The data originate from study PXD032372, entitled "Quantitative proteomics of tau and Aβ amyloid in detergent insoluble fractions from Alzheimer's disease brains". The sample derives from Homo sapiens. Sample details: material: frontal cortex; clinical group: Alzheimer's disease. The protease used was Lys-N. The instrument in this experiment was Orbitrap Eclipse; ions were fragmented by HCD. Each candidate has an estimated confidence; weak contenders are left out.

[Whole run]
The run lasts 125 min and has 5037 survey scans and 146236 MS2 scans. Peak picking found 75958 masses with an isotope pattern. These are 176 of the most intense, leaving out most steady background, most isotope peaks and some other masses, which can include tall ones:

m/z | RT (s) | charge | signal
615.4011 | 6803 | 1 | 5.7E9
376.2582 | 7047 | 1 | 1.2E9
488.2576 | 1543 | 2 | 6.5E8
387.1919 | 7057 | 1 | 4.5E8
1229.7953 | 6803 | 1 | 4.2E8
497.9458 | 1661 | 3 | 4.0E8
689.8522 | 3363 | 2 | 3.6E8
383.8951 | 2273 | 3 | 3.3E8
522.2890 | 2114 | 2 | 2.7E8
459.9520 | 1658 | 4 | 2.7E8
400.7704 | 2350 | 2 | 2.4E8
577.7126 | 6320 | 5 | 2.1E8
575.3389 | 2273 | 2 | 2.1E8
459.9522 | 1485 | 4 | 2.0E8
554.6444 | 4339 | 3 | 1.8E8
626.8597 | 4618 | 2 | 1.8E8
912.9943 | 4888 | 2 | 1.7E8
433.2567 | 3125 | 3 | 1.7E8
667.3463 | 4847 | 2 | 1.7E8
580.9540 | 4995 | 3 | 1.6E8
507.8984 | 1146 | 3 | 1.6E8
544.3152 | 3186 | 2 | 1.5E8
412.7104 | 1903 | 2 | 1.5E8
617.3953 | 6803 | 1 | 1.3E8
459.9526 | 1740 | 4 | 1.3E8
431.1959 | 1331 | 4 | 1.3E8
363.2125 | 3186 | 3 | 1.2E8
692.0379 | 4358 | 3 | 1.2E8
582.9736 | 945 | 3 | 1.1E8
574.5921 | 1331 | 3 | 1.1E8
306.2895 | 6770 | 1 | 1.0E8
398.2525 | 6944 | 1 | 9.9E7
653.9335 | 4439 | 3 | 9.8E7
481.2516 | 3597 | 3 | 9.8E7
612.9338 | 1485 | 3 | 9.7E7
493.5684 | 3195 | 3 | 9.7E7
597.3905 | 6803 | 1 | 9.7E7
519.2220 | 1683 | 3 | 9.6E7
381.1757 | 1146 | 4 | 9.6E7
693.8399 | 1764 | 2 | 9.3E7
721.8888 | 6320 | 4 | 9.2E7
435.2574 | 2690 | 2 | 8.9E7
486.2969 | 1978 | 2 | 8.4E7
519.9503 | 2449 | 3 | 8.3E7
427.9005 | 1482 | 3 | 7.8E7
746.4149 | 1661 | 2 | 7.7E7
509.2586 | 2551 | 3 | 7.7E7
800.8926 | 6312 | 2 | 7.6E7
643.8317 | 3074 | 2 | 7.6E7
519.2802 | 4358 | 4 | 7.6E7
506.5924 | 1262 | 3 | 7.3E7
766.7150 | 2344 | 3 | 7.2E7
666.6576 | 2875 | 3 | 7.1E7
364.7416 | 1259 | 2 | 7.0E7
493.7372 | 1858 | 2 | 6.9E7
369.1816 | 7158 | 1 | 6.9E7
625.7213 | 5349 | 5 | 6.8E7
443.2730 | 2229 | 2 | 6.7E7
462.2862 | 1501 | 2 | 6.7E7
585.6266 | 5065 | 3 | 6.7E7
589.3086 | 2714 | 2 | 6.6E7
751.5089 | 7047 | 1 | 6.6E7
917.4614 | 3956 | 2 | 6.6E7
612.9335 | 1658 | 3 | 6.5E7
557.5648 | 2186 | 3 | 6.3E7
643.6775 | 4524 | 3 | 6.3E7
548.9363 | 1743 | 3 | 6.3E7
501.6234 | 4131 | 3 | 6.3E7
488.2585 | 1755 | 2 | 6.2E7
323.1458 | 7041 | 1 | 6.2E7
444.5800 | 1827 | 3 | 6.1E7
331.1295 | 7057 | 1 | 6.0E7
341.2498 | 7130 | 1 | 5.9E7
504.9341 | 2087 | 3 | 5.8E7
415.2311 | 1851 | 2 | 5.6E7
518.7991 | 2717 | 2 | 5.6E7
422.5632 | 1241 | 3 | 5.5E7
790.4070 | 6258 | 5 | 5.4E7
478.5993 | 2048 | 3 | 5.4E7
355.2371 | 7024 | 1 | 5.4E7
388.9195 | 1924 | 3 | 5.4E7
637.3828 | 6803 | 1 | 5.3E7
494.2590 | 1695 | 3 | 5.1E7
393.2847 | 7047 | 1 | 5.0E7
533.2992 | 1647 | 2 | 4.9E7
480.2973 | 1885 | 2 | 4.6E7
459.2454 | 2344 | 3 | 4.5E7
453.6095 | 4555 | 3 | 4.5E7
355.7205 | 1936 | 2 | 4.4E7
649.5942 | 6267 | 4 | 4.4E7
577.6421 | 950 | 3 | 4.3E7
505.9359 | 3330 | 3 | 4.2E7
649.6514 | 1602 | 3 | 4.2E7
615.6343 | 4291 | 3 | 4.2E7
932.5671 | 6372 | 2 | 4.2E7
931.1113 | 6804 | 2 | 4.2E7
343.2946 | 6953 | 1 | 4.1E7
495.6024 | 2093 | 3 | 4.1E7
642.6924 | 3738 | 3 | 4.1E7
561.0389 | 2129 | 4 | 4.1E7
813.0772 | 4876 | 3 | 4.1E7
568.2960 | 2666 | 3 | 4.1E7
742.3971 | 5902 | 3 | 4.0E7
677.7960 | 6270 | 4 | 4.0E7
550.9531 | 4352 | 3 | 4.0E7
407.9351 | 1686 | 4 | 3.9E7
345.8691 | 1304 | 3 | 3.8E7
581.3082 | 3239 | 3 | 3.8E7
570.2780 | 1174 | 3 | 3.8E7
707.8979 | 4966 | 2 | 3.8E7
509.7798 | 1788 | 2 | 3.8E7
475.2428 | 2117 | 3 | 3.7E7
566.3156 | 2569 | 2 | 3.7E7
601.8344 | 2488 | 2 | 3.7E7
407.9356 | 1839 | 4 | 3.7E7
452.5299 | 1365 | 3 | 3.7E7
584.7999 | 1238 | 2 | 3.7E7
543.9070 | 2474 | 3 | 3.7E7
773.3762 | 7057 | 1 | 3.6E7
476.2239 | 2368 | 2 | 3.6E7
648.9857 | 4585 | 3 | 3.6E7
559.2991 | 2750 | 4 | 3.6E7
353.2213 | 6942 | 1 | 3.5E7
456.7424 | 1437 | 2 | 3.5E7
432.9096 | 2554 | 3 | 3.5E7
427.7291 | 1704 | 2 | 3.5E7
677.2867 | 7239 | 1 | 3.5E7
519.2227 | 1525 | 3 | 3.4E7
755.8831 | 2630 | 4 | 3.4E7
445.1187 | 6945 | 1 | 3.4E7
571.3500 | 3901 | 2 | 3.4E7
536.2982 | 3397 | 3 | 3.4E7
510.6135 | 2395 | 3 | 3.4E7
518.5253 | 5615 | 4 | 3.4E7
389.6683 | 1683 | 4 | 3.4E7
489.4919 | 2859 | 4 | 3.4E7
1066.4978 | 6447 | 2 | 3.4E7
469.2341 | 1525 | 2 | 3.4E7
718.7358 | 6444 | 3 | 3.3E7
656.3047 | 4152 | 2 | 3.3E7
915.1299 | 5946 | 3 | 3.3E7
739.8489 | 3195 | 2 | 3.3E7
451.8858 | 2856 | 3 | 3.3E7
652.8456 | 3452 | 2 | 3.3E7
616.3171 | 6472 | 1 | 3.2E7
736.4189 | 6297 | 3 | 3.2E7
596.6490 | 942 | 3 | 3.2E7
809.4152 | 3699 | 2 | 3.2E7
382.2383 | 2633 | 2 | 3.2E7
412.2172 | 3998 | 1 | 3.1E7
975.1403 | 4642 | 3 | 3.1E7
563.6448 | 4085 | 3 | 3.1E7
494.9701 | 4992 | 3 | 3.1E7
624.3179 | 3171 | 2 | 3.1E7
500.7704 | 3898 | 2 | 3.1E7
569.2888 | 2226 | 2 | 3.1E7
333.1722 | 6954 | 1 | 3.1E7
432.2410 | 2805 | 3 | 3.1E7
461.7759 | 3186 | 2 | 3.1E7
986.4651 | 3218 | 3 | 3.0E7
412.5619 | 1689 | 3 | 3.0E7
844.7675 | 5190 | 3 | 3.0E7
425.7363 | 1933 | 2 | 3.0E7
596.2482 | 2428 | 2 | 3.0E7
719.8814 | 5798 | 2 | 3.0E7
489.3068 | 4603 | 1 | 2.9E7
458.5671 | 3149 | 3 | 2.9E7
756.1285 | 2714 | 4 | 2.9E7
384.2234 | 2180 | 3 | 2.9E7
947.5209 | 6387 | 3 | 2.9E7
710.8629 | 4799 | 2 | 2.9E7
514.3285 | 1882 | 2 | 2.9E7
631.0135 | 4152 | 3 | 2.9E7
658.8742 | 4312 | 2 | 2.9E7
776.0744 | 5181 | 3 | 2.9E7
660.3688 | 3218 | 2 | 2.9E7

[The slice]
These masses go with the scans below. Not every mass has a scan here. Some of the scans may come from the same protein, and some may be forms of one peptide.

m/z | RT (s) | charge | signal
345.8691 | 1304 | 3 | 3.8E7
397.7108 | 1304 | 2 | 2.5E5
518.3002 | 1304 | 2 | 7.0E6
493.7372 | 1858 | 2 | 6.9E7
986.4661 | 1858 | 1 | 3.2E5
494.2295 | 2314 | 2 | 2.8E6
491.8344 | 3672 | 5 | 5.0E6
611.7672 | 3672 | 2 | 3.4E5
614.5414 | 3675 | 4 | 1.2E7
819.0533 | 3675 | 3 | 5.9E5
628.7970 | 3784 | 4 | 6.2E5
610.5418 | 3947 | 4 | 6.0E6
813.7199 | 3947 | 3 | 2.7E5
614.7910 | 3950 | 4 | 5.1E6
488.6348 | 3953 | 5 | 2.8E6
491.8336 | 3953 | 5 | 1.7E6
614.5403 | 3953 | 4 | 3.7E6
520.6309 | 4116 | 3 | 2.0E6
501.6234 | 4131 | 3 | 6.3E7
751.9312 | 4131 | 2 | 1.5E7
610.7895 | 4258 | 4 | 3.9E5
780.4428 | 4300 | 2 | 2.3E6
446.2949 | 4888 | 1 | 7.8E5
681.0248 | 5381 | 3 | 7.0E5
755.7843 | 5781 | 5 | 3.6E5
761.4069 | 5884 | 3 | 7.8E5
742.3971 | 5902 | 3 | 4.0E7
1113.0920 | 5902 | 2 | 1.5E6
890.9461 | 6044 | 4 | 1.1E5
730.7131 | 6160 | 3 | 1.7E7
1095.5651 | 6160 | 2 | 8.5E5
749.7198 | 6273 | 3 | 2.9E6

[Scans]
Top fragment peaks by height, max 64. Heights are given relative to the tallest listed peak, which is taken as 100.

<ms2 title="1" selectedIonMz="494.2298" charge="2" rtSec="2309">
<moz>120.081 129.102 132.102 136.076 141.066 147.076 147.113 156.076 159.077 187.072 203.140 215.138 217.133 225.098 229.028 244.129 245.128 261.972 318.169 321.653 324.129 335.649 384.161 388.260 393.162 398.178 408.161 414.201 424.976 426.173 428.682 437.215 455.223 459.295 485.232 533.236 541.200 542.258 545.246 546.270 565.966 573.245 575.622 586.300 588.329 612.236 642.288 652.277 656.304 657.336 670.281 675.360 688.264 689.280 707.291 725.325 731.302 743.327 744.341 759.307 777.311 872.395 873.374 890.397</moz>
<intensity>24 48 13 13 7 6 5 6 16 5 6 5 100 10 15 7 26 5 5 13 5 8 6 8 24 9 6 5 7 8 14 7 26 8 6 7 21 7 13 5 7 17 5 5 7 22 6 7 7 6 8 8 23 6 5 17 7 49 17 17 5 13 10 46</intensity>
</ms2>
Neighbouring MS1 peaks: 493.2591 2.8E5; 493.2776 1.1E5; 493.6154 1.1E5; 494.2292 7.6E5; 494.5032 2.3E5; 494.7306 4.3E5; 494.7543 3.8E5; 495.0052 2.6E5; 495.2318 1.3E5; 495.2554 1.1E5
Identified fragments: 120.081 is Imm-F | 132.102 is y(1) | 159.077 is int(N[+0.9840]A-CO) | 187.072 is int(N[+0.9840]A) | 203.140 is y(2) | 217.133 is a(2) | 225.098 is int(SH) | 245.128 is b(2) | 318.169 is y(3) | 324.129 is int(HN[+0.9840]A) | 335.649 is b(6)++ | 384.161 is b(7)-H2O++ | 393.162 is b(7)++ | 426.173 is int(SNSH) | 428.682 is b(8)++ | 437.215 is y(4)-H2O | 455.223 is y(4) | 485.232 is parent-H2O++ | 533.236 is b(5) | 542.258 is y(5) | 652.277 is b(6)-H2O | 656.304 is y(6) | 670.281 is b(6) | 725.325 is y(7)-H2O | 743.327 is y(7) | 872.395 is y(8)-H2O | 873.374 is y(8)-NH3 | 890.397 is y(8)
Putative peptide: PFSNSHN[+0.9840]AL 99%
Protein: Creatine kinase B-type (CKB, P12277)

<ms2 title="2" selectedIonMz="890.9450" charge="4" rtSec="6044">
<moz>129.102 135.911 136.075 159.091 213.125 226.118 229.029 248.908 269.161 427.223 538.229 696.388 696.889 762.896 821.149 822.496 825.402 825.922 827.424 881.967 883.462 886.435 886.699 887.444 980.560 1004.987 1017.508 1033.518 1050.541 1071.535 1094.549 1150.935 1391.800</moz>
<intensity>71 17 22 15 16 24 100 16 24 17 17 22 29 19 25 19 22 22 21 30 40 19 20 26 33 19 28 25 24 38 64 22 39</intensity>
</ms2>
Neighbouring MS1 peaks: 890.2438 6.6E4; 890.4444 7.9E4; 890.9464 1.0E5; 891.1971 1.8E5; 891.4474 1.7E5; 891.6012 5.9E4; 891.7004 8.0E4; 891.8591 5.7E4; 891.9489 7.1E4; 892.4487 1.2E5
Identified fragments: 136.075 is Imm-Y | 159.091 is Imm-W | 213.125 is y(4)++ | 226.118 is b(2)-H2O | 269.161 is y(2) | 696.388 is y(14)++ | 696.889 is y(14)++ 13C | 822.496 is y(8) | 883.462 is y(17)++ | 886.435 is parent-NH3++++ | 980.560 is y(10) | 1004.987 is b(16)++ | 1391.800 is y(14)
Putative peptide: KDYEFMWNPHLGYILTC[+57.0215]PSNLGTGLRAGVHI with an M+1 precursor 50% or KDYEFMWNPHLGYILTC[+57.0215]PSN[+0.9840]LGTGLRAGVHI 10%
Protein: Creatine kinase B-type (CKB, P12277), if the peptide is right

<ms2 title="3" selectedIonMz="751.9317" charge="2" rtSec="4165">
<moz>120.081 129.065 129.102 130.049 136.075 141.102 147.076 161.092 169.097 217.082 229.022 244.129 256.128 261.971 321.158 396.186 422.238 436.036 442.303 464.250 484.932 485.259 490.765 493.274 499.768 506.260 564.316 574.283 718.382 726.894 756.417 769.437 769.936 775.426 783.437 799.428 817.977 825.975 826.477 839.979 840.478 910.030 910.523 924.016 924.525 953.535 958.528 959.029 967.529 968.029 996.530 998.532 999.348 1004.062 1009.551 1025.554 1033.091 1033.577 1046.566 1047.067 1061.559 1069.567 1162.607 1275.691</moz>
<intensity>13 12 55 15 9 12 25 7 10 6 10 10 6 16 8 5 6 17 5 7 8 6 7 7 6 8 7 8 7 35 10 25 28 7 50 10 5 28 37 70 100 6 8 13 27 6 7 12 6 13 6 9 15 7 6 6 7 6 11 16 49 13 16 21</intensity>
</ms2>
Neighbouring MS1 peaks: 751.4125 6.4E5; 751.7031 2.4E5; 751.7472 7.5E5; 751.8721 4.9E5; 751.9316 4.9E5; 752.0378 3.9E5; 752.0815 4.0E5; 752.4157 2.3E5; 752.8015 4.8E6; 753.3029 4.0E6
Identified fragments: 136.075 is Imm-Y | 442.303 is b(4) | 1061.559 is y(9) | 1162.607 is y(10) | 1275.691 is y(11)
Putative peptide: KVLTPELYAELRA 90%
Protein: Creatine kinase B-type (CKB, P12277)

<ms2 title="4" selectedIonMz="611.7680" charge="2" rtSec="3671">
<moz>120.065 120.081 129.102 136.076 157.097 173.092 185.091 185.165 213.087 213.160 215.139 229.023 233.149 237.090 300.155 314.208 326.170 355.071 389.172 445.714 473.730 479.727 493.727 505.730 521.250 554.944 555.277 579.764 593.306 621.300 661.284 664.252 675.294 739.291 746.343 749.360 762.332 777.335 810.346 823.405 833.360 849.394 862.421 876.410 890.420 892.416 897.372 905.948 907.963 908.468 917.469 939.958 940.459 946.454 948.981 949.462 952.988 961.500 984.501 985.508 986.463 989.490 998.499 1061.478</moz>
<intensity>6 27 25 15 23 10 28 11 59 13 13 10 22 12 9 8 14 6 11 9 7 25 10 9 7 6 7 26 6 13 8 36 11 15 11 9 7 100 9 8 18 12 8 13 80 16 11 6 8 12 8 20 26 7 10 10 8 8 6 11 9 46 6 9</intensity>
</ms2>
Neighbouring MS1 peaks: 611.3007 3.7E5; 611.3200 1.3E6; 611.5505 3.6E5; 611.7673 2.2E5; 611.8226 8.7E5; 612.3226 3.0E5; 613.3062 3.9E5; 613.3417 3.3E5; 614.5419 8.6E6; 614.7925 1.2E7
Identified fragments: 173.092 is y(2)-CH4SO | 185.091 is a(2) | 213.087 is b(2) | 237.090 is y(2) | 326.170 is b(3) | 473.730 is y(9)-CH4SO++ | 493.727 is b(9)++ | 505.730 is y(9)++ | 593.306 is a(6) | 621.300 is b(6) | 675.294 is y(6)-CH4SO | 739.291 is y(6) | 810.346 is y(7) | 849.394 is b(8) | 897.372 is y(8) | 946.454 is y(9)-CH4SO | 986.463 is b(9) | 1061.478 is y(10)-CH4SO
Putative peptide: PDLSAHNNHM[+15.9949]A 99%
Protein: Creatine kinase B-type (CKB, P12277)

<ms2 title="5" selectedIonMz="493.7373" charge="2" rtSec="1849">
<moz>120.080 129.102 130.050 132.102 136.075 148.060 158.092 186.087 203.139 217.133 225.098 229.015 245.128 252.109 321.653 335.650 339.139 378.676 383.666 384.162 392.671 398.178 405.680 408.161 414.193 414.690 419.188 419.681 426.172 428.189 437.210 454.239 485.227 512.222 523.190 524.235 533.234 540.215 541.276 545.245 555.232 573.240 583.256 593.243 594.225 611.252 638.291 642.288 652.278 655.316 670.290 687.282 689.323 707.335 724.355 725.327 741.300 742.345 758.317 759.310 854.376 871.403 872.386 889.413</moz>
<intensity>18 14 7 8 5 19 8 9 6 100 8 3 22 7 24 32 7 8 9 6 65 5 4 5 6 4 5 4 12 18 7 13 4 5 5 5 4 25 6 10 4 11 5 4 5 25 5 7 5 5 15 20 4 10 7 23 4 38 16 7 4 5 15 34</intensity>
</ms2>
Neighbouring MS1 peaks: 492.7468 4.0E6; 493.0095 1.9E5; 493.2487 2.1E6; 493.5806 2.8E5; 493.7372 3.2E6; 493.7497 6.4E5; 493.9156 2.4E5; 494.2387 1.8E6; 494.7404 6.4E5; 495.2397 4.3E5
Relative to scan 1, the neutral mass is about 0.99 Da lighter. Recurring here: that scan's b(2), b(5), b(6), b(6)++, y(1) and y(2). Moved by the same mass, divided by the ion's charge: scan 1's b(7)++ to 392.671, b(8)++ to 428.189, y(4) to 454.239, y(5) to 541.276, y(6) to 655.316.
Identified fragments: 120.080 is Imm-F | 132.102 is y(1) | 158.092 is int(NA-CO) | 186.087 is int(NA) | 203.139 is y(2) | 217.133 is a(2) | 225.098 is int(SH) | 245.128 is b(2) | 252.109 is int(HN) | 335.650 is b(6)++ | 339.139 is int(NSH) | 383.666 is b(7)-H2O++ | 384.162 is b(7)-NH3++ | 392.671 is b(7)++ | 419.188 is b(8)-H2O++ | 419.681 is b(8)-NH3++ | 426.172 is int(SNSH) | 428.189 is b(8)++ | 437.210 is y(4)-NH3 | 454.239 is y(4) | 485.227 is parent-NH3++ | 533.234 is b(5) | 541.276 is y(5) | 638.291 is y(6)-NH3 | 652.278 is b(6)-H2O | 655.316 is y(6) | 670.290 is b(6) | 742.345 is y(7) | 871.403 is y(8)-H2O | 872.386 is y(8)-NH3 | 889.413 is y(8)
Putative peptide: PFSNSHNAL 99%
Protein: Creatine kinase B-type (CKB, P12277)

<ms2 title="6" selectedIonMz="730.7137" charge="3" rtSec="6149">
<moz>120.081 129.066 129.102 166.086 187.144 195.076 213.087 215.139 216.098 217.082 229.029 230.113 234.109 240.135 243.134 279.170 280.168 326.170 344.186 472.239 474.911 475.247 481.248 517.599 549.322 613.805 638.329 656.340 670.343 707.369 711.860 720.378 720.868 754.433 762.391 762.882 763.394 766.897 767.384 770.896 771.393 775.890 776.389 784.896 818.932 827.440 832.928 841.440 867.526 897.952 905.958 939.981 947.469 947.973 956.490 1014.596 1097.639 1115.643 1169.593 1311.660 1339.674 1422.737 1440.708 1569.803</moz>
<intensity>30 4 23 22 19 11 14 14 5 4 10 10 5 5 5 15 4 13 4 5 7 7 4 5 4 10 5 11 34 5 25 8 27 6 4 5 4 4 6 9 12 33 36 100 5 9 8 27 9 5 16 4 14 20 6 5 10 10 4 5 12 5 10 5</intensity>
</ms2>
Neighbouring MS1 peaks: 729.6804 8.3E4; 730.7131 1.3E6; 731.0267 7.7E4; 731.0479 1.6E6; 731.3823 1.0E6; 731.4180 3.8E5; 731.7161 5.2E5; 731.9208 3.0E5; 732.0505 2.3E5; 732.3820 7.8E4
Identified fragments: 120.081 is Imm-F | 166.086 is y(1) | 187.144 is int(LT-CO) | 215.139 is int(LT) | 230.113 is int(TQ) | 240.135 is b(2)-H2O | 243.134 is int(IE) | 279.170 is y(2) | 472.239 is int(TQIE) | 613.805 is b(10)++ | 670.343 is b(11)++ | 711.860 is b(12)-H2O++ | 720.868 is b(12)++ | 775.890 is b(13)-H2O++ | 776.389 is b(13)-NH3++ | 784.896 is b(13)++ | 832.928 is b(14)-NH3++ | 841.440 is b(14)++ | 905.958 is b(15)++ | 947.469 is b(16)-H2O++ | 947.973 is b(16)-NH3++ | 956.490 is b(16)++ | 1339.674 is b(11) | 1440.708 is b(12)
Putative peptide: KEVFTRFC[+57.0215]TGLTQIETLF 99%
Protein: Creatine kinase B-type (CKB, P12277)

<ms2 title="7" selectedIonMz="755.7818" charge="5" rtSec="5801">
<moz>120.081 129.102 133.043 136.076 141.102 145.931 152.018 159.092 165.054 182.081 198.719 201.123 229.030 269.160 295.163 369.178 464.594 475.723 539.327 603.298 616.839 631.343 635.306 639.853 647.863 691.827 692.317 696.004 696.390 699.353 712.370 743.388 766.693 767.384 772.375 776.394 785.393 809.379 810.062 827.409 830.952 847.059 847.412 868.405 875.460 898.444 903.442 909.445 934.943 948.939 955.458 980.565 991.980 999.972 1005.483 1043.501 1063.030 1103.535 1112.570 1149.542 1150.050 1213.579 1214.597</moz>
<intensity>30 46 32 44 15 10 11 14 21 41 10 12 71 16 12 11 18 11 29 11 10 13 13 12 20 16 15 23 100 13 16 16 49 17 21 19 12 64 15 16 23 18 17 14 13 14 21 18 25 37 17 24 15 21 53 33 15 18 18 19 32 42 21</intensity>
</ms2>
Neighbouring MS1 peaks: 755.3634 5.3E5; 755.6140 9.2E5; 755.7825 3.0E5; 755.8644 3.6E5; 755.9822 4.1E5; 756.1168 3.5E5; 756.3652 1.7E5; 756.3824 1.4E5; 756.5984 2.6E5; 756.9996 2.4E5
Identified fragments: 120.081 is Imm-F | 133.043 is Imm-C(cam) | 136.076 is Imm-Y | 159.092 is Imm-W | 269.160 is y(2) | 464.594 is y(14)+++ | 647.863 is y(13)++ | 696.390 is y(14)++ | 776.394 is y(15)++ | 948.939 is b(15)++ | 980.565 is y(10) | 1005.483 is b(16)++ | 1103.535 is b(18)-H2O++
Putative peptide: KSKDYEFMWNPHLGYILTC[+57.0215]PSNLGTGLRAGVHI 90%
Protein: Creatine kinase B-type (CKB, P12277)

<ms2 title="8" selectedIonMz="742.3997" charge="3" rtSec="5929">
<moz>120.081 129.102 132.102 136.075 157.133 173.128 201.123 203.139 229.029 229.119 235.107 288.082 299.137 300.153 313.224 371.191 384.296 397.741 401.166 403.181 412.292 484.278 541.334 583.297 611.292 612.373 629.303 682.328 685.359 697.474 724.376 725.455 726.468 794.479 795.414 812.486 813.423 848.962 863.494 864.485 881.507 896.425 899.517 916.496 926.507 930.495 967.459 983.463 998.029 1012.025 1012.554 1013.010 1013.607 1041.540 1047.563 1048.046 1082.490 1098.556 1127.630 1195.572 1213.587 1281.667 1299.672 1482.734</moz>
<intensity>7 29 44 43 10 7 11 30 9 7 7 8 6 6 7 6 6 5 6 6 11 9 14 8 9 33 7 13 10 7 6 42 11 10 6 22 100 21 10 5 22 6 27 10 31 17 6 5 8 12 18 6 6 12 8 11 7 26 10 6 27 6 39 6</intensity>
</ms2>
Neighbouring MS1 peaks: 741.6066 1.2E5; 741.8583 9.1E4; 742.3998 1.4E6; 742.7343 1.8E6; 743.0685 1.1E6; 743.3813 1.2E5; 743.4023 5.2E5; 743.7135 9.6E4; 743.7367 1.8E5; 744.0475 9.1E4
Identified fragments: 132.102 is y(1) | 136.075 is Imm-Y | 173.128 is int(LS-CO) | 201.123 is int(LS) | 203.139 is y(2) | 229.119 is int(VE) | 235.107 is int(YA) | 288.082 is int(DGD) | 300.153 is int(AVE) | 313.224 is b(3) | 371.191 is int(AVEA) | 384.296 is a(4) | 397.741 is b(8)-H2O++ | 401.166 is int(LDGD) | 403.181 is int(SSLD) | 412.292 is b(4) | 541.334 is b(5) | 612.373 is b(6) | 685.359 is y(5) | 725.455 is b(7) | 794.479 is b(8)-H2O | 812.486 is b(8) | 813.423 is y(7) | 848.962 is b(17)++ | 881.507 is b(9)-H2O | 899.517 is b(9) | 926.507 is y(8) | 930.495 is b(18)++ | 1012.025 is b(19)++ | 1041.540 is y(9) | 1098.556 is y(10) | 1127.630 is b(11) | 1195.572 is y(11)-H2O | 1213.587 is y(11) | 1281.667 is b(13)-H2O | 1299.672 is b(13)
Putative peptide: KLAVEALSSLDGDLAGRYYAL 99%
Protein: Creatine kinase B-type (CKB, P12277)

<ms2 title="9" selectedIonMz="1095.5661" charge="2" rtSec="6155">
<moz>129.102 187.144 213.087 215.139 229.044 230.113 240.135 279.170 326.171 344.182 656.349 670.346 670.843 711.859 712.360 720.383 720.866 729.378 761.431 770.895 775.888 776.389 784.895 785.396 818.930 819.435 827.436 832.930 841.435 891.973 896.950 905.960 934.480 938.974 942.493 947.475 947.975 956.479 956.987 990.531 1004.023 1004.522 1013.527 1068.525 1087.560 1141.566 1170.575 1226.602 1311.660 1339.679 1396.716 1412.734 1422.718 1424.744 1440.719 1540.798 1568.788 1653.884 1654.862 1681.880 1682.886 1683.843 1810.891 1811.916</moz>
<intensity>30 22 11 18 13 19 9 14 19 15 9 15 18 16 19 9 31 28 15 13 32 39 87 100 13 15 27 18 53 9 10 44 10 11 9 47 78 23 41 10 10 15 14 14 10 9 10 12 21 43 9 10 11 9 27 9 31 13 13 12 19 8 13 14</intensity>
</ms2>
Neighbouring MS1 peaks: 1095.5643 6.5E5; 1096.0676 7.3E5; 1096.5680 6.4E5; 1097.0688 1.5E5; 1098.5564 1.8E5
The same neutral mass as scan 6, in a different charge state and at about the same time. Recurring here: scan 6's b(11)++, b(12), b(12)++, b(13)++, b(14)++, b(15)++, b(16)++ and y(2).
Identified fragments: 187.144 is int(LT-CO) | 215.139 is int(LT) | 230.113 is int(TQ) | 240.135 is b(2)-H2O | 279.170 is y(2) | 326.171 is int(IET-H2O) | 344.182 is int(IET) | 670.346 is b(11)++ | 670.843 is b(11)++ 13C | 711.859 is b(12)-H2O++ | 712.360 is b(12)-NH3++ | 720.866 is b(12)++ | 761.431 is b(6) | 775.888 is b(13)-H2O++ | 776.389 is b(13)-NH3++ | 784.895 is b(13)++ | 785.396 is b(13)++ 13C | 832.930 is b(14)-NH3++ | 841.435 is b(14)++ | 896.950 is b(15)-H2O++ | 905.960 is b(15)++ | 947.475 is b(16)-H2O++ | 947.975 is b(16)-NH3++ | 956.479 is b(16)++ | 956.987 is b(16)++ 13C | 1004.023 is b(17)-H2O++ | 1004.522 is y(9)-NH3 | 1068.525 is b(8) | 1226.602 is b(10) | 1339.679 is b(11) | 1412.734 is a(12) | 1422.718 is b(12)-H2O | 1440.719 is b(12) | 1540.798 is a(13) | 1568.788 is b(13) | 1653.884 is a(14) | 1681.880 is b(14) | 1682.886 is b(14) 13C | 1810.891 is b(15)
Putative peptide: KEVFTRFC[+57.0215]TGLTQIETLF 99%
Protein: Creatine kinase B-type (CKB, P12277)

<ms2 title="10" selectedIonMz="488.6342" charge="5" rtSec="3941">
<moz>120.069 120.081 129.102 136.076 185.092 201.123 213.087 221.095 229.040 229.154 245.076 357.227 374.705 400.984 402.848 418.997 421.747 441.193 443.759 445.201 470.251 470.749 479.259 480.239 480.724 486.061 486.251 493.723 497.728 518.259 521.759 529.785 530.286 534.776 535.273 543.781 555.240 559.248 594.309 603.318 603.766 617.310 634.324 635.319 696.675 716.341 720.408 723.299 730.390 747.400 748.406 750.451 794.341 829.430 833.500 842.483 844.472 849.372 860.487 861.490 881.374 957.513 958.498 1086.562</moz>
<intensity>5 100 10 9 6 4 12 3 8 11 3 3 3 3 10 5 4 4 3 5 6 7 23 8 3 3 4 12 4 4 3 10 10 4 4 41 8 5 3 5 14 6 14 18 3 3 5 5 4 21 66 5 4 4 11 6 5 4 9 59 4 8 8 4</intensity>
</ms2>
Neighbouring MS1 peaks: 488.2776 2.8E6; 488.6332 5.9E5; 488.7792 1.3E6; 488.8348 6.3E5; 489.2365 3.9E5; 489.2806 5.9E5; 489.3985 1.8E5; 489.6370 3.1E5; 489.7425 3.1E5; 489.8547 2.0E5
Identified fragments: 120.081 is Imm-F | 185.092 is int(PD-CO) | 201.123 is int(LS) | 213.087 is int(PD) | 221.095 is y(2) | 245.076 is int(ED) | 357.227 is b(6)++ | 402.848 is y(11)+++ | 421.747 is b(7)++ | 441.193 is y(8)++ | 470.251 is b(8)-H2O++ | 470.749 is b(8)-NH3++ | 479.259 is b(8)++ | 497.728 is y(9)++ | 534.776 is b(9)-H2O++ | 535.273 is b(9)-NH3++ | 543.781 is b(9)++ | 555.240 is y(10)++ | 603.766 is y(11)++ | 617.310 is b(10)++ | 723.299 is y(6) | 794.341 is y(7) | 842.483 is b(7) | 881.374 is y(8) | 957.513 is b(8) | 1086.562 is b(9)
Putative peptide: KLRFPAEDEFPDLSAHNNHMA 99%
Protein: Creatine kinase B-type (CKB, P12277)

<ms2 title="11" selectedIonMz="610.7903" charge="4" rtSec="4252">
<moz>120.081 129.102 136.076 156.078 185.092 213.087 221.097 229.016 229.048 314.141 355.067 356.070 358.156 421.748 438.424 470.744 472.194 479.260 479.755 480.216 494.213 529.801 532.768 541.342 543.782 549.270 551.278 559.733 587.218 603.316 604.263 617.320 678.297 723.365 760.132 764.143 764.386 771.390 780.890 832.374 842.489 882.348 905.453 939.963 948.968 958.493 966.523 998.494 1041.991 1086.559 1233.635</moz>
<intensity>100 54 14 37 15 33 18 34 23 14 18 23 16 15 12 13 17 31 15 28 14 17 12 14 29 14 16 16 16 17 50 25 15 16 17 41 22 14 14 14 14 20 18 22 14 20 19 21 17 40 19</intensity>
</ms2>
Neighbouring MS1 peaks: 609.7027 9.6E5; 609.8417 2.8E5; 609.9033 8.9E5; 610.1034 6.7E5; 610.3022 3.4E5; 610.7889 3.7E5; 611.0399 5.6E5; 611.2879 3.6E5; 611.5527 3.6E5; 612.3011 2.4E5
Against scan 10, this peptide measures about 1.00 Da heavier. Shared peaks include scan 10's b(7), b(7)++, b(8)++, b(9), b(9)++, b(10)++ and y(2). Moved by the same mass, divided by the ion's charge: that scan's y(11)++ to 604.263.
Identified fragments: 120.081 is Imm-F | 185.092 is int(PD-CO) | 213.087 is int(PD) | 221.097 is y(2) | 358.156 is y(3) | 421.748 is b(7)++ | 470.744 is b(8)-NH3++ | 472.194 is y(4) | 479.260 is b(8)++ | 543.782 is b(9)++ | 549.270 is b(14)+++ | 587.218 is y(5) | 604.263 is y(11)++ | 617.320 is b(10)++ | 723.365 is b(12)++ | 771.390 is b(13)-NH3++ | 842.489 is b(7) | 882.348 is y(8) | 1041.991 is b(18)++ | 1086.559 is b(9) | 1233.635 is b(10)
Putative peptide: KLRFPAEDEFPDLSAHN[+0.9840]NHMA 60% or KLRFPAEDEFPDLSAHNN[+0.9840]HMA 35%
Protein: Creatine kinase B-type (CKB, P12277)

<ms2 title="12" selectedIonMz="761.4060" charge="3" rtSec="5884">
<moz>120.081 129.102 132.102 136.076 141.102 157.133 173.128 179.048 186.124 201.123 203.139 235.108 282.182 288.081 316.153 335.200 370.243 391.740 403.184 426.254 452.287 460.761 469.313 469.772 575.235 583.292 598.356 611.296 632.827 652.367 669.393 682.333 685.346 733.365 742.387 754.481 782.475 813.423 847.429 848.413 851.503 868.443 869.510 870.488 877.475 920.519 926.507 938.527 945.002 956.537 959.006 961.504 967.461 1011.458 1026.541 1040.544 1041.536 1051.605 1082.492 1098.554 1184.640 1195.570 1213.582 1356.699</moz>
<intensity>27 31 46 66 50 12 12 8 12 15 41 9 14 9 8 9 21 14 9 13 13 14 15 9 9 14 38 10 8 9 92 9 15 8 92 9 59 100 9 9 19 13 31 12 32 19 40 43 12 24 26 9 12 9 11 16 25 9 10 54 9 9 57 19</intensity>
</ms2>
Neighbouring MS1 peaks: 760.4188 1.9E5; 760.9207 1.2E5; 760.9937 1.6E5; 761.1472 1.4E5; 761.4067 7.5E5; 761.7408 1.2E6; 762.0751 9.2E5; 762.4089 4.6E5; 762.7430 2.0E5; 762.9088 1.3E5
Against scan 8, this peptide measures about 57.02 Da heavier. Shared peaks include scan 8's y(1), y(2), y(7), y(8), y(9), y(10) and y(11). Moved by the same mass: that scan's b(3) to 370.243, b(4) to 469.313, b(5) to 598.356, b(6) to 669.393, b(7) to 782.475.
Identified fragments: 132.102 is y(1) | 136.076 is Imm-Y | 141.102 is b(2)-H2O++ | 173.128 is int(LS-CO) | 186.124 is b(1) | 201.123 is int(LS) | 203.139 is y(2) | 235.108 is int(YA) | 282.182 is b(2)-NH3 | 288.081 is int(DGD) | 316.153 is int(SLD) | 335.200 is b(6)++ | 370.243 is b(3) | 391.740 is b(7)++ | 403.184 is int(SSLD) | 426.254 is b(8)-H2O++ | 452.287 is b(4)-NH3 | 469.313 is b(4) | 469.772 is b(9)-H2O++ | 598.356 is b(5) | 652.367 is b(6)-NH3 | 669.393 is b(6) | 742.387 is y(6) | 754.481 is a(7) | 782.475 is b(7) | 813.423 is y(7) | 851.503 is b(8)-H2O | 869.510 is b(8) | 877.475 is b(17)++ | 926.507 is y(8) | 938.527 is b(9)-H2O | 956.537 is b(9) | 959.006 is b(18)++ | 1040.544 is b(19)++ | 1041.536 is y(9) | 1051.605 is b(10)-H2O | 1098.554 is y(10) | 1184.640 is b(11) | 1195.570 is y(11)-H2O | 1213.582 is y(11) | 1356.699 is b(13)
Putative peptide: [+57.0215]-KLAVEALSSLDGDLAGRYYAL 80% or K[+57.0215]LAVEALSSLDGDLAGRYYAL 10%
Protein: Creatine kinase B-type (CKB, P12277)

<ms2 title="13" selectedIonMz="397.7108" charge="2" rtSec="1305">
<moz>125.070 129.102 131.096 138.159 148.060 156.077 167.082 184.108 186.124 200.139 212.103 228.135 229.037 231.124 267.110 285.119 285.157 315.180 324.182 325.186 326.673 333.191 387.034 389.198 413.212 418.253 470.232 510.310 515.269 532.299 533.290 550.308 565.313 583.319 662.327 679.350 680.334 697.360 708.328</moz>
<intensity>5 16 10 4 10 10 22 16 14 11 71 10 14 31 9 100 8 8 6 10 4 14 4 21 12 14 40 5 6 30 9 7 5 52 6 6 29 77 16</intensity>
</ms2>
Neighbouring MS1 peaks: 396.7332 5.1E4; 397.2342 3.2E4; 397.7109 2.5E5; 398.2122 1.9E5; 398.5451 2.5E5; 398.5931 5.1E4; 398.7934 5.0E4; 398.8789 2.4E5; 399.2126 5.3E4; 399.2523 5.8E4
Identified fragments: 148.060 is y(1) | 184.108 is a(2) | 186.124 is int(GK) | 200.139 is int(NL-CO) | 212.103 is b(2) | 228.135 is int(NL) | 267.110 is y(2)-H2O | 285.119 is y(2) | 285.157 is int(NLG) | 315.180 is b(6)-H2O++ | 324.182 is b(6)++ | 325.186 is b(3) | 389.198 is parent-NH3++ | 413.212 is y(3) | 470.232 is y(4) | 565.313 is y(5)-H2O | 583.319 is y(5) | 679.350 is y(6)-H2O | 680.334 is y(6)-NH3 | 697.360 is y(6)
Putative peptide: PNLGKHE 99%
Protein: Creatine kinase B-type (CKB, P12277)

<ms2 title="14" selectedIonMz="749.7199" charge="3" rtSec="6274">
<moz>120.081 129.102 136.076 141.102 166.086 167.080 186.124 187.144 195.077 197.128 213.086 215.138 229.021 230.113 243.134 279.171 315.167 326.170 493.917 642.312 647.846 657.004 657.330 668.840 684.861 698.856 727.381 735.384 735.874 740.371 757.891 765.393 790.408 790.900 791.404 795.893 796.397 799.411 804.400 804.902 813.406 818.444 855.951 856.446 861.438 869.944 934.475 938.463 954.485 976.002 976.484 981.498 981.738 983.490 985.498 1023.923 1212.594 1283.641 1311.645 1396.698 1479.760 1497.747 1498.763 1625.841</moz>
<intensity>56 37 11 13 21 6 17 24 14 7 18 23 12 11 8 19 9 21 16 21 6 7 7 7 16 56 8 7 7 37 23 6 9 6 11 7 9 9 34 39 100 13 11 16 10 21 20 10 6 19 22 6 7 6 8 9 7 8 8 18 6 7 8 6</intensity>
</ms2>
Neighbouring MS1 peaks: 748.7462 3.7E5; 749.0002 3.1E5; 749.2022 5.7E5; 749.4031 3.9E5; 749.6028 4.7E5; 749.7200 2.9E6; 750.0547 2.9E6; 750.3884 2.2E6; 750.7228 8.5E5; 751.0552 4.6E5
Identified fragments: 120.081 is Imm-F | 166.086 is y(1) | 186.124 is b(1) | 187.144 is int(LT-CO) | 197.128 is int(LT-H2O) | 215.138 is int(LT) | 230.113 is int(TQ) | 243.134 is int(IE) | 279.171 is y(2) | 315.167 is b(2) | 642.312 is b(10)++ | 698.856 is b(11)++ | 740.371 is b(12)-H2O++ | 804.400 is b(13)-H2O++ | 804.902 is b(13)-NH3++ | 813.406 is b(13)++ | 818.444 is b(6) | 861.438 is b(14)-NH3++ | 869.944 is b(14)++ | 934.475 is b(15)++ | 976.002 is b(16)-H2O++ | 976.484 is b(16)-NH3++ | 1396.698 is b(11) | 1479.760 is b(12)-H2O | 1497.747 is b(12)
Putative peptide: [+57.0215]-KEVFTRFC[+57.0215]TGLTQIETLF 35% or KE[+57.0215]VFTRFC[+57.0215]TGLTQIETLF 30% or K[+57.0215]EVFTRFC[+57.0215]TGLTQIETLF 20%
Protein: Creatine kinase B-type (CKB, P12277)

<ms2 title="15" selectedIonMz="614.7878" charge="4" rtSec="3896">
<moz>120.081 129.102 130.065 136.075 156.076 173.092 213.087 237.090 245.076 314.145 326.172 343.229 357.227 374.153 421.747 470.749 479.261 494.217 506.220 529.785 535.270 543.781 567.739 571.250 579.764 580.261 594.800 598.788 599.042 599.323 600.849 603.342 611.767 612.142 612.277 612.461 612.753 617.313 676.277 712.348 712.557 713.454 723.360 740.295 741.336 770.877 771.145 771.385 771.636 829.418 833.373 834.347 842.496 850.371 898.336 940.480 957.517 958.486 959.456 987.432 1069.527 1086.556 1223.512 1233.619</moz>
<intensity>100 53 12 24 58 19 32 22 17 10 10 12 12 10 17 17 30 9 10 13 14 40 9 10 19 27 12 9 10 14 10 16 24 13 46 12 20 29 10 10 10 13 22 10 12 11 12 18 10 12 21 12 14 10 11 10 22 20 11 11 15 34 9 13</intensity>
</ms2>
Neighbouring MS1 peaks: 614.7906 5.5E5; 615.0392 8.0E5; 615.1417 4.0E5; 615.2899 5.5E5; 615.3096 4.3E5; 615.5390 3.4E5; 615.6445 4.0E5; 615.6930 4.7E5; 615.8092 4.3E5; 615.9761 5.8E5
Identified fragments: 120.081 is Imm-F | 173.092 is y(2)-CH4SO | 213.087 is int(PD) | 237.090 is y(2) | 245.076 is int(ED) | 326.172 is int(PDL) | 357.227 is b(6)++ | 374.153 is y(3) | 421.747 is b(7)++ | 470.749 is b(8)-NH3++ | 479.261 is b(8)++ | 506.220 is y(9)++ | 535.270 is b(9)-NH3++ | 543.781 is b(9)++ | 598.788 is parent-CH4SO++++ | 599.042 is parent-CH4SO++++ 13C | 617.313 is b(10)++ | 676.277 is y(6)-CH4SO | 713.454 is b(6) | 723.360 is b(12)++ | 771.385 is b(13)-NH3++ | 834.347 is y(8)-CH4SO | 842.496 is b(7) | 898.336 is y(8) | 940.480 is b(8)-NH3 | 957.517 is b(8) | 1069.527 is b(9)-NH3 | 1086.556 is b(9) | 1223.512 is y(11) | 1233.619 is b(10)
Putative peptide: KLRFPAEDEFPDLSAHNN[+0.9840]HM[+15.9949]A 50% or KLRFPAEDEFPDLSAHN[+0.9840]NHM[+15.9949]A 40%
Protein: Creatine kinase B-type (CKB, P12277)

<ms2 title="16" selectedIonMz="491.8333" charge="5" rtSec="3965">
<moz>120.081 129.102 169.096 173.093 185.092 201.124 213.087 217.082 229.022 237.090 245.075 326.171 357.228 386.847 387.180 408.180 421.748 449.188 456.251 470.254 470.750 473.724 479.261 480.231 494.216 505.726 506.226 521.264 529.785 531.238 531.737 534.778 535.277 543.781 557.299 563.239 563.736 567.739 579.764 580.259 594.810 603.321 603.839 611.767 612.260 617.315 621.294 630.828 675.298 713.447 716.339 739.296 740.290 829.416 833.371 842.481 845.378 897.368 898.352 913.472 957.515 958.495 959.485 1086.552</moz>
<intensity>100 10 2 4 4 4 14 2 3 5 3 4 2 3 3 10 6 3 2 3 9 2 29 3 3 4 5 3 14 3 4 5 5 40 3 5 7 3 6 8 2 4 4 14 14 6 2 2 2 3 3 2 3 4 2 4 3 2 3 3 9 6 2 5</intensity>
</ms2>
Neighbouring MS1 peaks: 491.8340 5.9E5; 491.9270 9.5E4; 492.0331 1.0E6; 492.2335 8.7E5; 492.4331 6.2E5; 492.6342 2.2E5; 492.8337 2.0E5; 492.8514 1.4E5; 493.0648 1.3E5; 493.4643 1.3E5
Relative to scan 10, this peptide measures about 16.00 Da heavier. Shared peaks include scan 10's b(6)++, b(7), b(7)++, b(8), b(8)++, b(9), b(9)++ and b(10)++. Shifted by that mass, divided by the ion's charge: scan 10's y(2) to 237.090, y(6) to 739.296, y(8) to 897.368, y(8)++ to 449.188, y(9)++ to 505.726.
Identified fragments: 120.081 is Imm-F | 169.096 is int(PA) | 173.093 is y(2)-CH4SO | 185.092 is int(PD-CO) | 201.124 is int(LS) | 213.087 is int(PD) | 217.082 is int(ED-CO) | 237.090 is y(2) | 245.075 is int(ED) | 326.171 is int(PDL) | 357.228 is b(6)++ | 408.180 is y(11)+++ | 421.748 is b(7)++ | 449.188 is y(8)++ | 470.254 is b(8)-H2O++ | 470.750 is b(8)-NH3++ | 479.261 is b(8)++ | 505.726 is y(9)++ | 506.226 is y(9)++ 13C | 531.238 is y(10)-CH4SO++ | 531.737 is y(10)-CH4SO++ 13C | 534.778 is b(9)-H2O++ | 535.277 is b(9)-H2O++ 13C | 543.781 is b(9)++ | 563.239 is y(10)++ | 579.764 is y(11)-CH4SO++ | 611.767 is y(11)++ | 617.315 is b(10)++ | 675.298 is y(6)-CH4SO | 713.447 is b(6) | 739.296 is y(6) | 842.481 is b(7) | 897.368 is y(8) | 957.515 is b(8) | 1086.552 is b(9)
Putative peptide: KLRFPAEDEFPDLSAHNNHM[+15.9949]A 99%
Protein: Creatine kinase B-type (CKB, P12277)

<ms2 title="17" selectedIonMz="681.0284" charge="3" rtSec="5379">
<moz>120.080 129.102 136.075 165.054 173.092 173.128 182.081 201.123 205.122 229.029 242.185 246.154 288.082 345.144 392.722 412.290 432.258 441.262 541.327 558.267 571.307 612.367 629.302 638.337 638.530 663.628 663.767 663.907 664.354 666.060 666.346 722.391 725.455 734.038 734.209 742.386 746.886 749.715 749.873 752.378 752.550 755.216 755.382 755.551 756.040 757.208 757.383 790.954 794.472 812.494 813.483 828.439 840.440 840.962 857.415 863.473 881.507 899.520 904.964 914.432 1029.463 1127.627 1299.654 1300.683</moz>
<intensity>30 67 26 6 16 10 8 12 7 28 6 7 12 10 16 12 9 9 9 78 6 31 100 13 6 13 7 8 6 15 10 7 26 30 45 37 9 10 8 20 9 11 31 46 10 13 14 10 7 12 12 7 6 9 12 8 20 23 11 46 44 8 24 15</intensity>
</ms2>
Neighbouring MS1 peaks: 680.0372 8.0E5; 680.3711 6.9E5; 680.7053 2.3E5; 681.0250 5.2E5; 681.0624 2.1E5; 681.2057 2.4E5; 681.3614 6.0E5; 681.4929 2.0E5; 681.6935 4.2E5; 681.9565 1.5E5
Relative to scan 8, the neutral mass is about 184.11 Da lighter. Recurring here: that scan's b(4), b(5), b(6), b(7), b(8), b(9), b(11) and b(13). Shifted by that mass: that scan's y(7) to 629.302 (y(5) here), y(8) to 742.386 (y(6) here), y(9) to 857.415 (y(7) here), y(10) to 914.432 (y(8) here), y(11) to 1029.463 (y(9) here).
Identified fragments: 136.075 is Imm-Y | 173.128 is int(LS-CO) | 182.081 is y(1) | 201.123 is int(LS) | 242.185 is b(2) | 288.082 is int(DGD) | 345.144 is y(2) | 412.290 is b(4) | 441.262 is b(9)-H2O++ | 541.327 is b(5) | 558.267 is y(4) | 612.367 is b(6) | 629.302 is y(5) | 725.455 is b(7) | 742.386 is y(6) | 794.472 is b(8)-H2O | 812.494 is b(8) | 840.440 is b(17)-NH3++ | 857.415 is y(7) | 881.507 is b(9)-H2O | 899.520 is b(9) | 914.432 is y(8) | 1029.463 is y(9) | 1127.627 is b(11) | 1299.654 is b(13)
Putative peptide: KLAVEALSSLDGDLAGRYY 90%
Protein: Creatine kinase B-type (CKB, P12277)

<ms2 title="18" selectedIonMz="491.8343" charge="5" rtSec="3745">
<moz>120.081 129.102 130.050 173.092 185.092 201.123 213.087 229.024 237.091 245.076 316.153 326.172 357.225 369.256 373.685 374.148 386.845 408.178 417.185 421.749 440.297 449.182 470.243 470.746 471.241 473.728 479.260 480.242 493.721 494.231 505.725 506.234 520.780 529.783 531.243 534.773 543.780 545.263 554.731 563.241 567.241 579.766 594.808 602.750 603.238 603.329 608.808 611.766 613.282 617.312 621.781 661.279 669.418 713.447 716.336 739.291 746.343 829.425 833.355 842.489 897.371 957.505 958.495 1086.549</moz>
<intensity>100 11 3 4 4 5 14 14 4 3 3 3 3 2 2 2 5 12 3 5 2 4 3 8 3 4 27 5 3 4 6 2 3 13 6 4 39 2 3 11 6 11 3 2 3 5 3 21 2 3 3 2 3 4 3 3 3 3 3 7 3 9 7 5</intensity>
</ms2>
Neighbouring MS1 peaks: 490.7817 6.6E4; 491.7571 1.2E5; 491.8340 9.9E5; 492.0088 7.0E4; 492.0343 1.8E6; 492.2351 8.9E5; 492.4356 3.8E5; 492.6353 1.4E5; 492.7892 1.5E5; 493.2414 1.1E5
The same precursor as scan 16, but 4 min earlier. Shared peaks include scan 16's y(2), y(6), y(8), y(8)++, y(9)++, y(10)++, y(11)++ and y(11)+++.
Identified fragments: 120.081 is Imm-F | 173.092 is y(2)-CH4SO | 185.092 is int(PD-CO) | 201.123 is int(LS) | 213.087 is int(PD) | 237.091 is y(2) | 245.076 is int(ED) | 326.172 is int(PDL) | 357.225 is b(6)++ | 374.148 is y(3) | 408.178 is y(11)+++ | 417.185 is y(8)-CH4SO++ | 421.749 is b(7)++ | 449.182 is y(8)++ | 470.746 is b(8)-NH3++ | 473.728 is y(9)-CH4SO++ | 479.260 is b(8)++ | 505.725 is y(9)++ | 531.243 is y(10)-CH4SO++ | 534.773 is b(9)-H2O++ | 543.780 is b(9)++ | 554.731 is y(10)-NH3++ | 563.241 is y(10)++ | 579.766 is y(11)-CH4SO++ | 602.750 is y(11)-H2O++ | 608.808 is b(10)-NH3++ | 611.766 is y(11)++ | 617.312 is b(10)++ | 713.447 is b(6) | 739.291 is y(6) | 842.489 is b(7) | 897.371 is y(8) | 957.505 is b(8) | 1086.549 is b(9)
Putative peptide: KLRFPAEDEFPDLSAHNNHM[+15.9949]A 99%
Protein: Creatine kinase B-type (CKB, P12277)

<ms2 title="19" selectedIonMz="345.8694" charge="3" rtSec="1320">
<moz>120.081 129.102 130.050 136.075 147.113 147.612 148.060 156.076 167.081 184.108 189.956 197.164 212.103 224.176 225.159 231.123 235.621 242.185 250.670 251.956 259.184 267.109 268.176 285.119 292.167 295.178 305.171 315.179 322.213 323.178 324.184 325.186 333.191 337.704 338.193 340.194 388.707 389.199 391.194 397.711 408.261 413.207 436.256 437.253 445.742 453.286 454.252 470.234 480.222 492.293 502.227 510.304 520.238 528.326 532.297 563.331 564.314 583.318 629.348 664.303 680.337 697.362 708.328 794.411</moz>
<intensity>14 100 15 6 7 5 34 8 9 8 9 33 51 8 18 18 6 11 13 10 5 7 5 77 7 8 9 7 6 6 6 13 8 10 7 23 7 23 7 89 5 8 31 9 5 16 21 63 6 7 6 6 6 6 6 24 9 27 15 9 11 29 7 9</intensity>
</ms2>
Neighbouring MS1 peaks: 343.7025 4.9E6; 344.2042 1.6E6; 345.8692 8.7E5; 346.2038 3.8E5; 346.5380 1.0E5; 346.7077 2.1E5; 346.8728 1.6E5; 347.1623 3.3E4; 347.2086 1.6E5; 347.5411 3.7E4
Relative to scan 13, the neutral mass is about 241.18 Da heavier. The two peak together, so the shorter may have broken off the longer in the ion source. Shared peaks include scan 13's y(1), y(2), y(4), y(5) and y(6).
Identified fragments: 130.050 is y(1)-H2O | 148.060 is y(1) | 184.108 is int(PN-CO) | 212.103 is int(PN) | 224.176 is b(2)-H2O | 225.159 is b(2)-NH3 | 235.621 is y(4)++ | 242.185 is b(2) | 267.109 is y(2)-H2O | 285.119 is y(2) | 292.167 is y(5)++ | 322.213 is b(3)-NH3 | 325.186 is int(LPN) | 340.194 is parent-NH3+++ | 388.707 is y(7)-H2O++ | 389.199 is y(7)-NH3++ | 397.711 is y(7)++ | 436.256 is b(4)-NH3 | 445.742 is y(8)-NH3++ | 454.252 is y(8)++ | 470.234 is y(4) | 510.304 is int(PNLGK) | 583.318 is y(5) | 680.337 is y(6)-NH3 | 697.362 is y(6) | 794.411 is y(7)
Putative peptide: KLPNLGKHE 99%
Protein: Creatine kinase B-type (CKB, P12277)

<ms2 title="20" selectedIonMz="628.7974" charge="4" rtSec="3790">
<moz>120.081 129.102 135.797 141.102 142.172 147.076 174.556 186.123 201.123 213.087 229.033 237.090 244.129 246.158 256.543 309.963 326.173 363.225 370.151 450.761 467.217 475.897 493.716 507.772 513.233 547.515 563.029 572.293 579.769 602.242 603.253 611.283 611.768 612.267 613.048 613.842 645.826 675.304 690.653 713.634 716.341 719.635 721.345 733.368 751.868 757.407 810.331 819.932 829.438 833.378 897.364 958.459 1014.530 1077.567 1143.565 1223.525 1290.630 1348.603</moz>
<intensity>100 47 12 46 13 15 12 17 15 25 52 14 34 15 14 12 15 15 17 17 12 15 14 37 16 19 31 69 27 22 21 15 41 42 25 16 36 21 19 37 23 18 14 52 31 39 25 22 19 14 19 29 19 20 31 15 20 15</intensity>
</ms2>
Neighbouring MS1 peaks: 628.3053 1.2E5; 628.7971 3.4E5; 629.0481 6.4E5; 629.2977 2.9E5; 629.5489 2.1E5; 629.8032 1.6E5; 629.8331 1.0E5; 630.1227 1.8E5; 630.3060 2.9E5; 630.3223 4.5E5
Identified fragments: 120.081 is Imm-F | 237.090 is y(2) | 326.173 is int(PDL) | 370.151 is y(6)++ | 507.772 is b(8)++ | 572.293 is b(9)++ | 579.769 is y(11)-CH4SO++ | 602.242 is y(5) | 603.253 is y(11)-NH3++ | 611.768 is y(11)++ | 612.267 is y(11)++ 13C | 645.826 is b(10)++ | 751.868 is b(12)++ | 810.331 is y(7) | 897.364 is y(8) | 1014.530 is b(8)
Putative peptide: KLRFPAED[+57.0215]EFPDLSAHNNHM[+15.9949]A 30% or KLRFPAE[+57.0215]DEFPDLSAHNNHM[+15.9949]A 25% or K[+57.0215]LRFPAEDEFPDLSAHNNHM[+15.9949]A 10% or [+57.0215]-KLRFPAEDEFPDLSAHNNHM[+15.9949]A 10%
Protein: Creatine kinase B-type (CKB, P12277), if the peptide is right

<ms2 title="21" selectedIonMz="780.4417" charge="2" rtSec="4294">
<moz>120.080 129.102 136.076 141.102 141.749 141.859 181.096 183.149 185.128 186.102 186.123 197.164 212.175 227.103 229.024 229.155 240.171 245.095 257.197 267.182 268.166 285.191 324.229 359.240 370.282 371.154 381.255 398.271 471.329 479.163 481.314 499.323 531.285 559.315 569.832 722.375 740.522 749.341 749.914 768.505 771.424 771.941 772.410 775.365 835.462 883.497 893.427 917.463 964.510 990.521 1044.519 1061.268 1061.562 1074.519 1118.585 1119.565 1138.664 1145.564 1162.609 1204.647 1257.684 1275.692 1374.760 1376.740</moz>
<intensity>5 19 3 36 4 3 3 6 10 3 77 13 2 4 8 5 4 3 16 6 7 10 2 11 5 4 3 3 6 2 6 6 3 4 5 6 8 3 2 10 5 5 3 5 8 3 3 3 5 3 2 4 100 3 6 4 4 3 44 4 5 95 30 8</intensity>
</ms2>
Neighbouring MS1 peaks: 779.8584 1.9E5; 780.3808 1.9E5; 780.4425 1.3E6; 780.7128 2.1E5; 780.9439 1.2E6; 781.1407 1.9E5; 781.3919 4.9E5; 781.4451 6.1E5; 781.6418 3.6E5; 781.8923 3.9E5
Compared with scan 3, this peptide measures about 57.02 Da heavier. Recurring here: scan 3's y(9), y(10) and y(11). Moved by the same mass: that scan's b(4) to 499.323.
Identified fragments: 136.076 is Imm-Y | 186.123 is b(1) | 227.103 is int(PE) | 257.197 is a(2) | 267.182 is b(2)-H2O | 268.166 is b(2)-NH3 | 285.191 is b(2) | 359.240 is y(3) | 370.282 is a(3) | 398.271 is b(3) | 471.329 is a(4) | 481.314 is b(4)-H2O | 499.323 is b(4) | 531.285 is y(9)++ | 559.315 is y(5) | 722.375 is y(6) | 835.462 is y(7) | 964.510 is y(8) | 1061.562 is y(9) | 1162.609 is y(10) | 1257.684 is y(11)-H2O | 1275.692 is y(11) | 1374.760 is y(12)
Putative peptide: [+57.0215]-KVLTPELYAELRA 65% or K[+57.0215]VLTPELYAELRA 25%
Protein: Creatine kinase B-type (CKB, P12277)

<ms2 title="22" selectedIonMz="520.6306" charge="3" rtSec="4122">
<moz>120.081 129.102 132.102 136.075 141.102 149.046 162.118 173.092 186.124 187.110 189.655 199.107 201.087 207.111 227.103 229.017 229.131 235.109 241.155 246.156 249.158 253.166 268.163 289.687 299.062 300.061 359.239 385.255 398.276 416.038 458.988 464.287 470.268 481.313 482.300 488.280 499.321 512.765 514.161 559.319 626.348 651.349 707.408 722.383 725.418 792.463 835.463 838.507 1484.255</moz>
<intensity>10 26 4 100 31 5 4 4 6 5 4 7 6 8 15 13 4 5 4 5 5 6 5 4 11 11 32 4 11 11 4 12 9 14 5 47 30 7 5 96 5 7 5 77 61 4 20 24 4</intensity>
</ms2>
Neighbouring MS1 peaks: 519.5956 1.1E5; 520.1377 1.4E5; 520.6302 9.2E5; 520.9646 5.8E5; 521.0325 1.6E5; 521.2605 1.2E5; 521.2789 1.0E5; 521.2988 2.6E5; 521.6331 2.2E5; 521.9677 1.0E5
Identified fragments: 136.075 is Imm-Y | 173.092 is int(AE-CO) | 186.124 is b(1) | 199.107 is int(TP) | 201.087 is int(AE) | 207.111 is int(YA-CO) | 227.103 is int(PE) | 229.131 is y(2)-NH3 | 235.109 is int(YA) | 246.156 is y(2) | 268.163 is b(2)-NH3 | 289.687 is b(5)-H2O++ | 359.239 is y(3) | 398.276 is b(3) | 470.268 is y(4)-H2O | 481.313 is b(4)-H2O | 482.300 is b(4)-NH3 | 488.280 is y(4) | 499.321 is b(4) | 559.319 is y(5) | 707.408 is b(6)-H2O | 722.383 is y(6) | 725.418 is b(6) | 835.463 is y(7) | 838.507 is b(7)
Putative peptide: [+57.0215]-KVLTPELYAELRA 80% or K[+57.0215]VLTPELYAELRA 10%
Protein: Creatine kinase B-type (CKB, P12277)

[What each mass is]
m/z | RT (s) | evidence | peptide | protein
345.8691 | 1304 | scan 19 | KLPNLGKHE | CKB
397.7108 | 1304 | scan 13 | PNLGKHE | CKB
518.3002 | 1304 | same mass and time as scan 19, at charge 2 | KLPNLGKHE | CKB
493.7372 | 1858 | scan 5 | PFSNSHNAL | CKB
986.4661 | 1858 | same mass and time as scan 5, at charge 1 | PFSNSHNAL | CKB
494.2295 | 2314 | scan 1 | PFSNSHN[+0.9840]AL | CKB
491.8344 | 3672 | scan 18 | KLRFPAEDEFPDLSAHNNHM[+15.9949]A | CKB
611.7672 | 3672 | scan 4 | PDLSAHNNHM[+15.9949]A | CKB
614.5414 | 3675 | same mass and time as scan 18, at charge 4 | KLRFPAEDEFPDLSAHNNHM[+15.9949]A | CKB
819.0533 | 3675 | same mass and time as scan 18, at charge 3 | KLRFPAEDEFPDLSAHNNHM[+15.9949]A | CKB
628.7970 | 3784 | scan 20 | KLRFPAED[+57.0215]EFPDLSAHNNHM[+15.9949]A (only a guess) | CKB, if the peptide is right
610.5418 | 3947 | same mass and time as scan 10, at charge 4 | KLRFPAEDEFPDLSAHNNHMA | CKB
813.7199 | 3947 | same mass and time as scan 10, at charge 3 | KLRFPAEDEFPDLSAHNNHMA | CKB
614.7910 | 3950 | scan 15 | KLRFPAEDEFPDLSAHNN[+0.9840]HM[+15.9949]A (site uncertain) | CKB
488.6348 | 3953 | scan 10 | KLRFPAEDEFPDLSAHNNHMA | CKB
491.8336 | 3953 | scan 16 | KLRFPAEDEFPDLSAHNNHM[+15.9949]A | CKB
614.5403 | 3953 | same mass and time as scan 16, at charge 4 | KLRFPAEDEFPDLSAHNNHM[+15.9949]A | CKB
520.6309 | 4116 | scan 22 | [+57.0215]-KVLTPELYAELRA (site uncertain) | CKB
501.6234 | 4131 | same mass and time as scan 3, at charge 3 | KVLTPELYAELRA | CKB
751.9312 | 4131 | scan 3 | KVLTPELYAELRA | CKB
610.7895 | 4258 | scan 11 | KLRFPAEDEFPDLSAHN[+0.9840]NHMA (site uncertain) | CKB
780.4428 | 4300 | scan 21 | [+57.0215]-KVLTPELYAELRA (site uncertain) | CKB
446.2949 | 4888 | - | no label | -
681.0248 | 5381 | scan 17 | KLAVEALSSLDGDLAGRYY | CKB
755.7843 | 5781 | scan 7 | KSKDYEFMWNPHLGYILTC[+57.0215]PSNLGTGLRAGVHI | CKB
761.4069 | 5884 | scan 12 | [+57.0215]-KLAVEALSSLDGDLAGRYYAL (site uncertain) | CKB
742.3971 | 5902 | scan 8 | KLAVEALSSLDGDLAGRYYAL | CKB
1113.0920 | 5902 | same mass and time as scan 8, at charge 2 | KLAVEALSSLDGDLAGRYYAL | CKB
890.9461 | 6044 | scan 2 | KDYEFMWNPHLGYILTC[+57.0215]PSNLGTGLRAGVHI with an M+1 precursor (uncertain) | CKB, if the peptide is right
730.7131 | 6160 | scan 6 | KEVFTRFC[+57.0215]TGLTQIETLF | CKB
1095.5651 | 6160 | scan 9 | KEVFTRFC[+57.0215]TGLTQIETLF | CKB
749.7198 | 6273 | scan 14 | [+57.0215]-KEVFTRFC[+57.0215]TGLTQIETLF (site uncertain) | CKB

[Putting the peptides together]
- Scans 1, 3, 4, 5, 6, 7, 8, 9, 10, 11, 12, 13, 14, 15, 16, 17, 18, 19, 21 and 22: 10 peptides of Creatine kinase B-type (CKB, P12277). These scans cover residues 2-44, 156-176 and 247-306 of its 381 residues. Scans 2 and 20 may belong here too.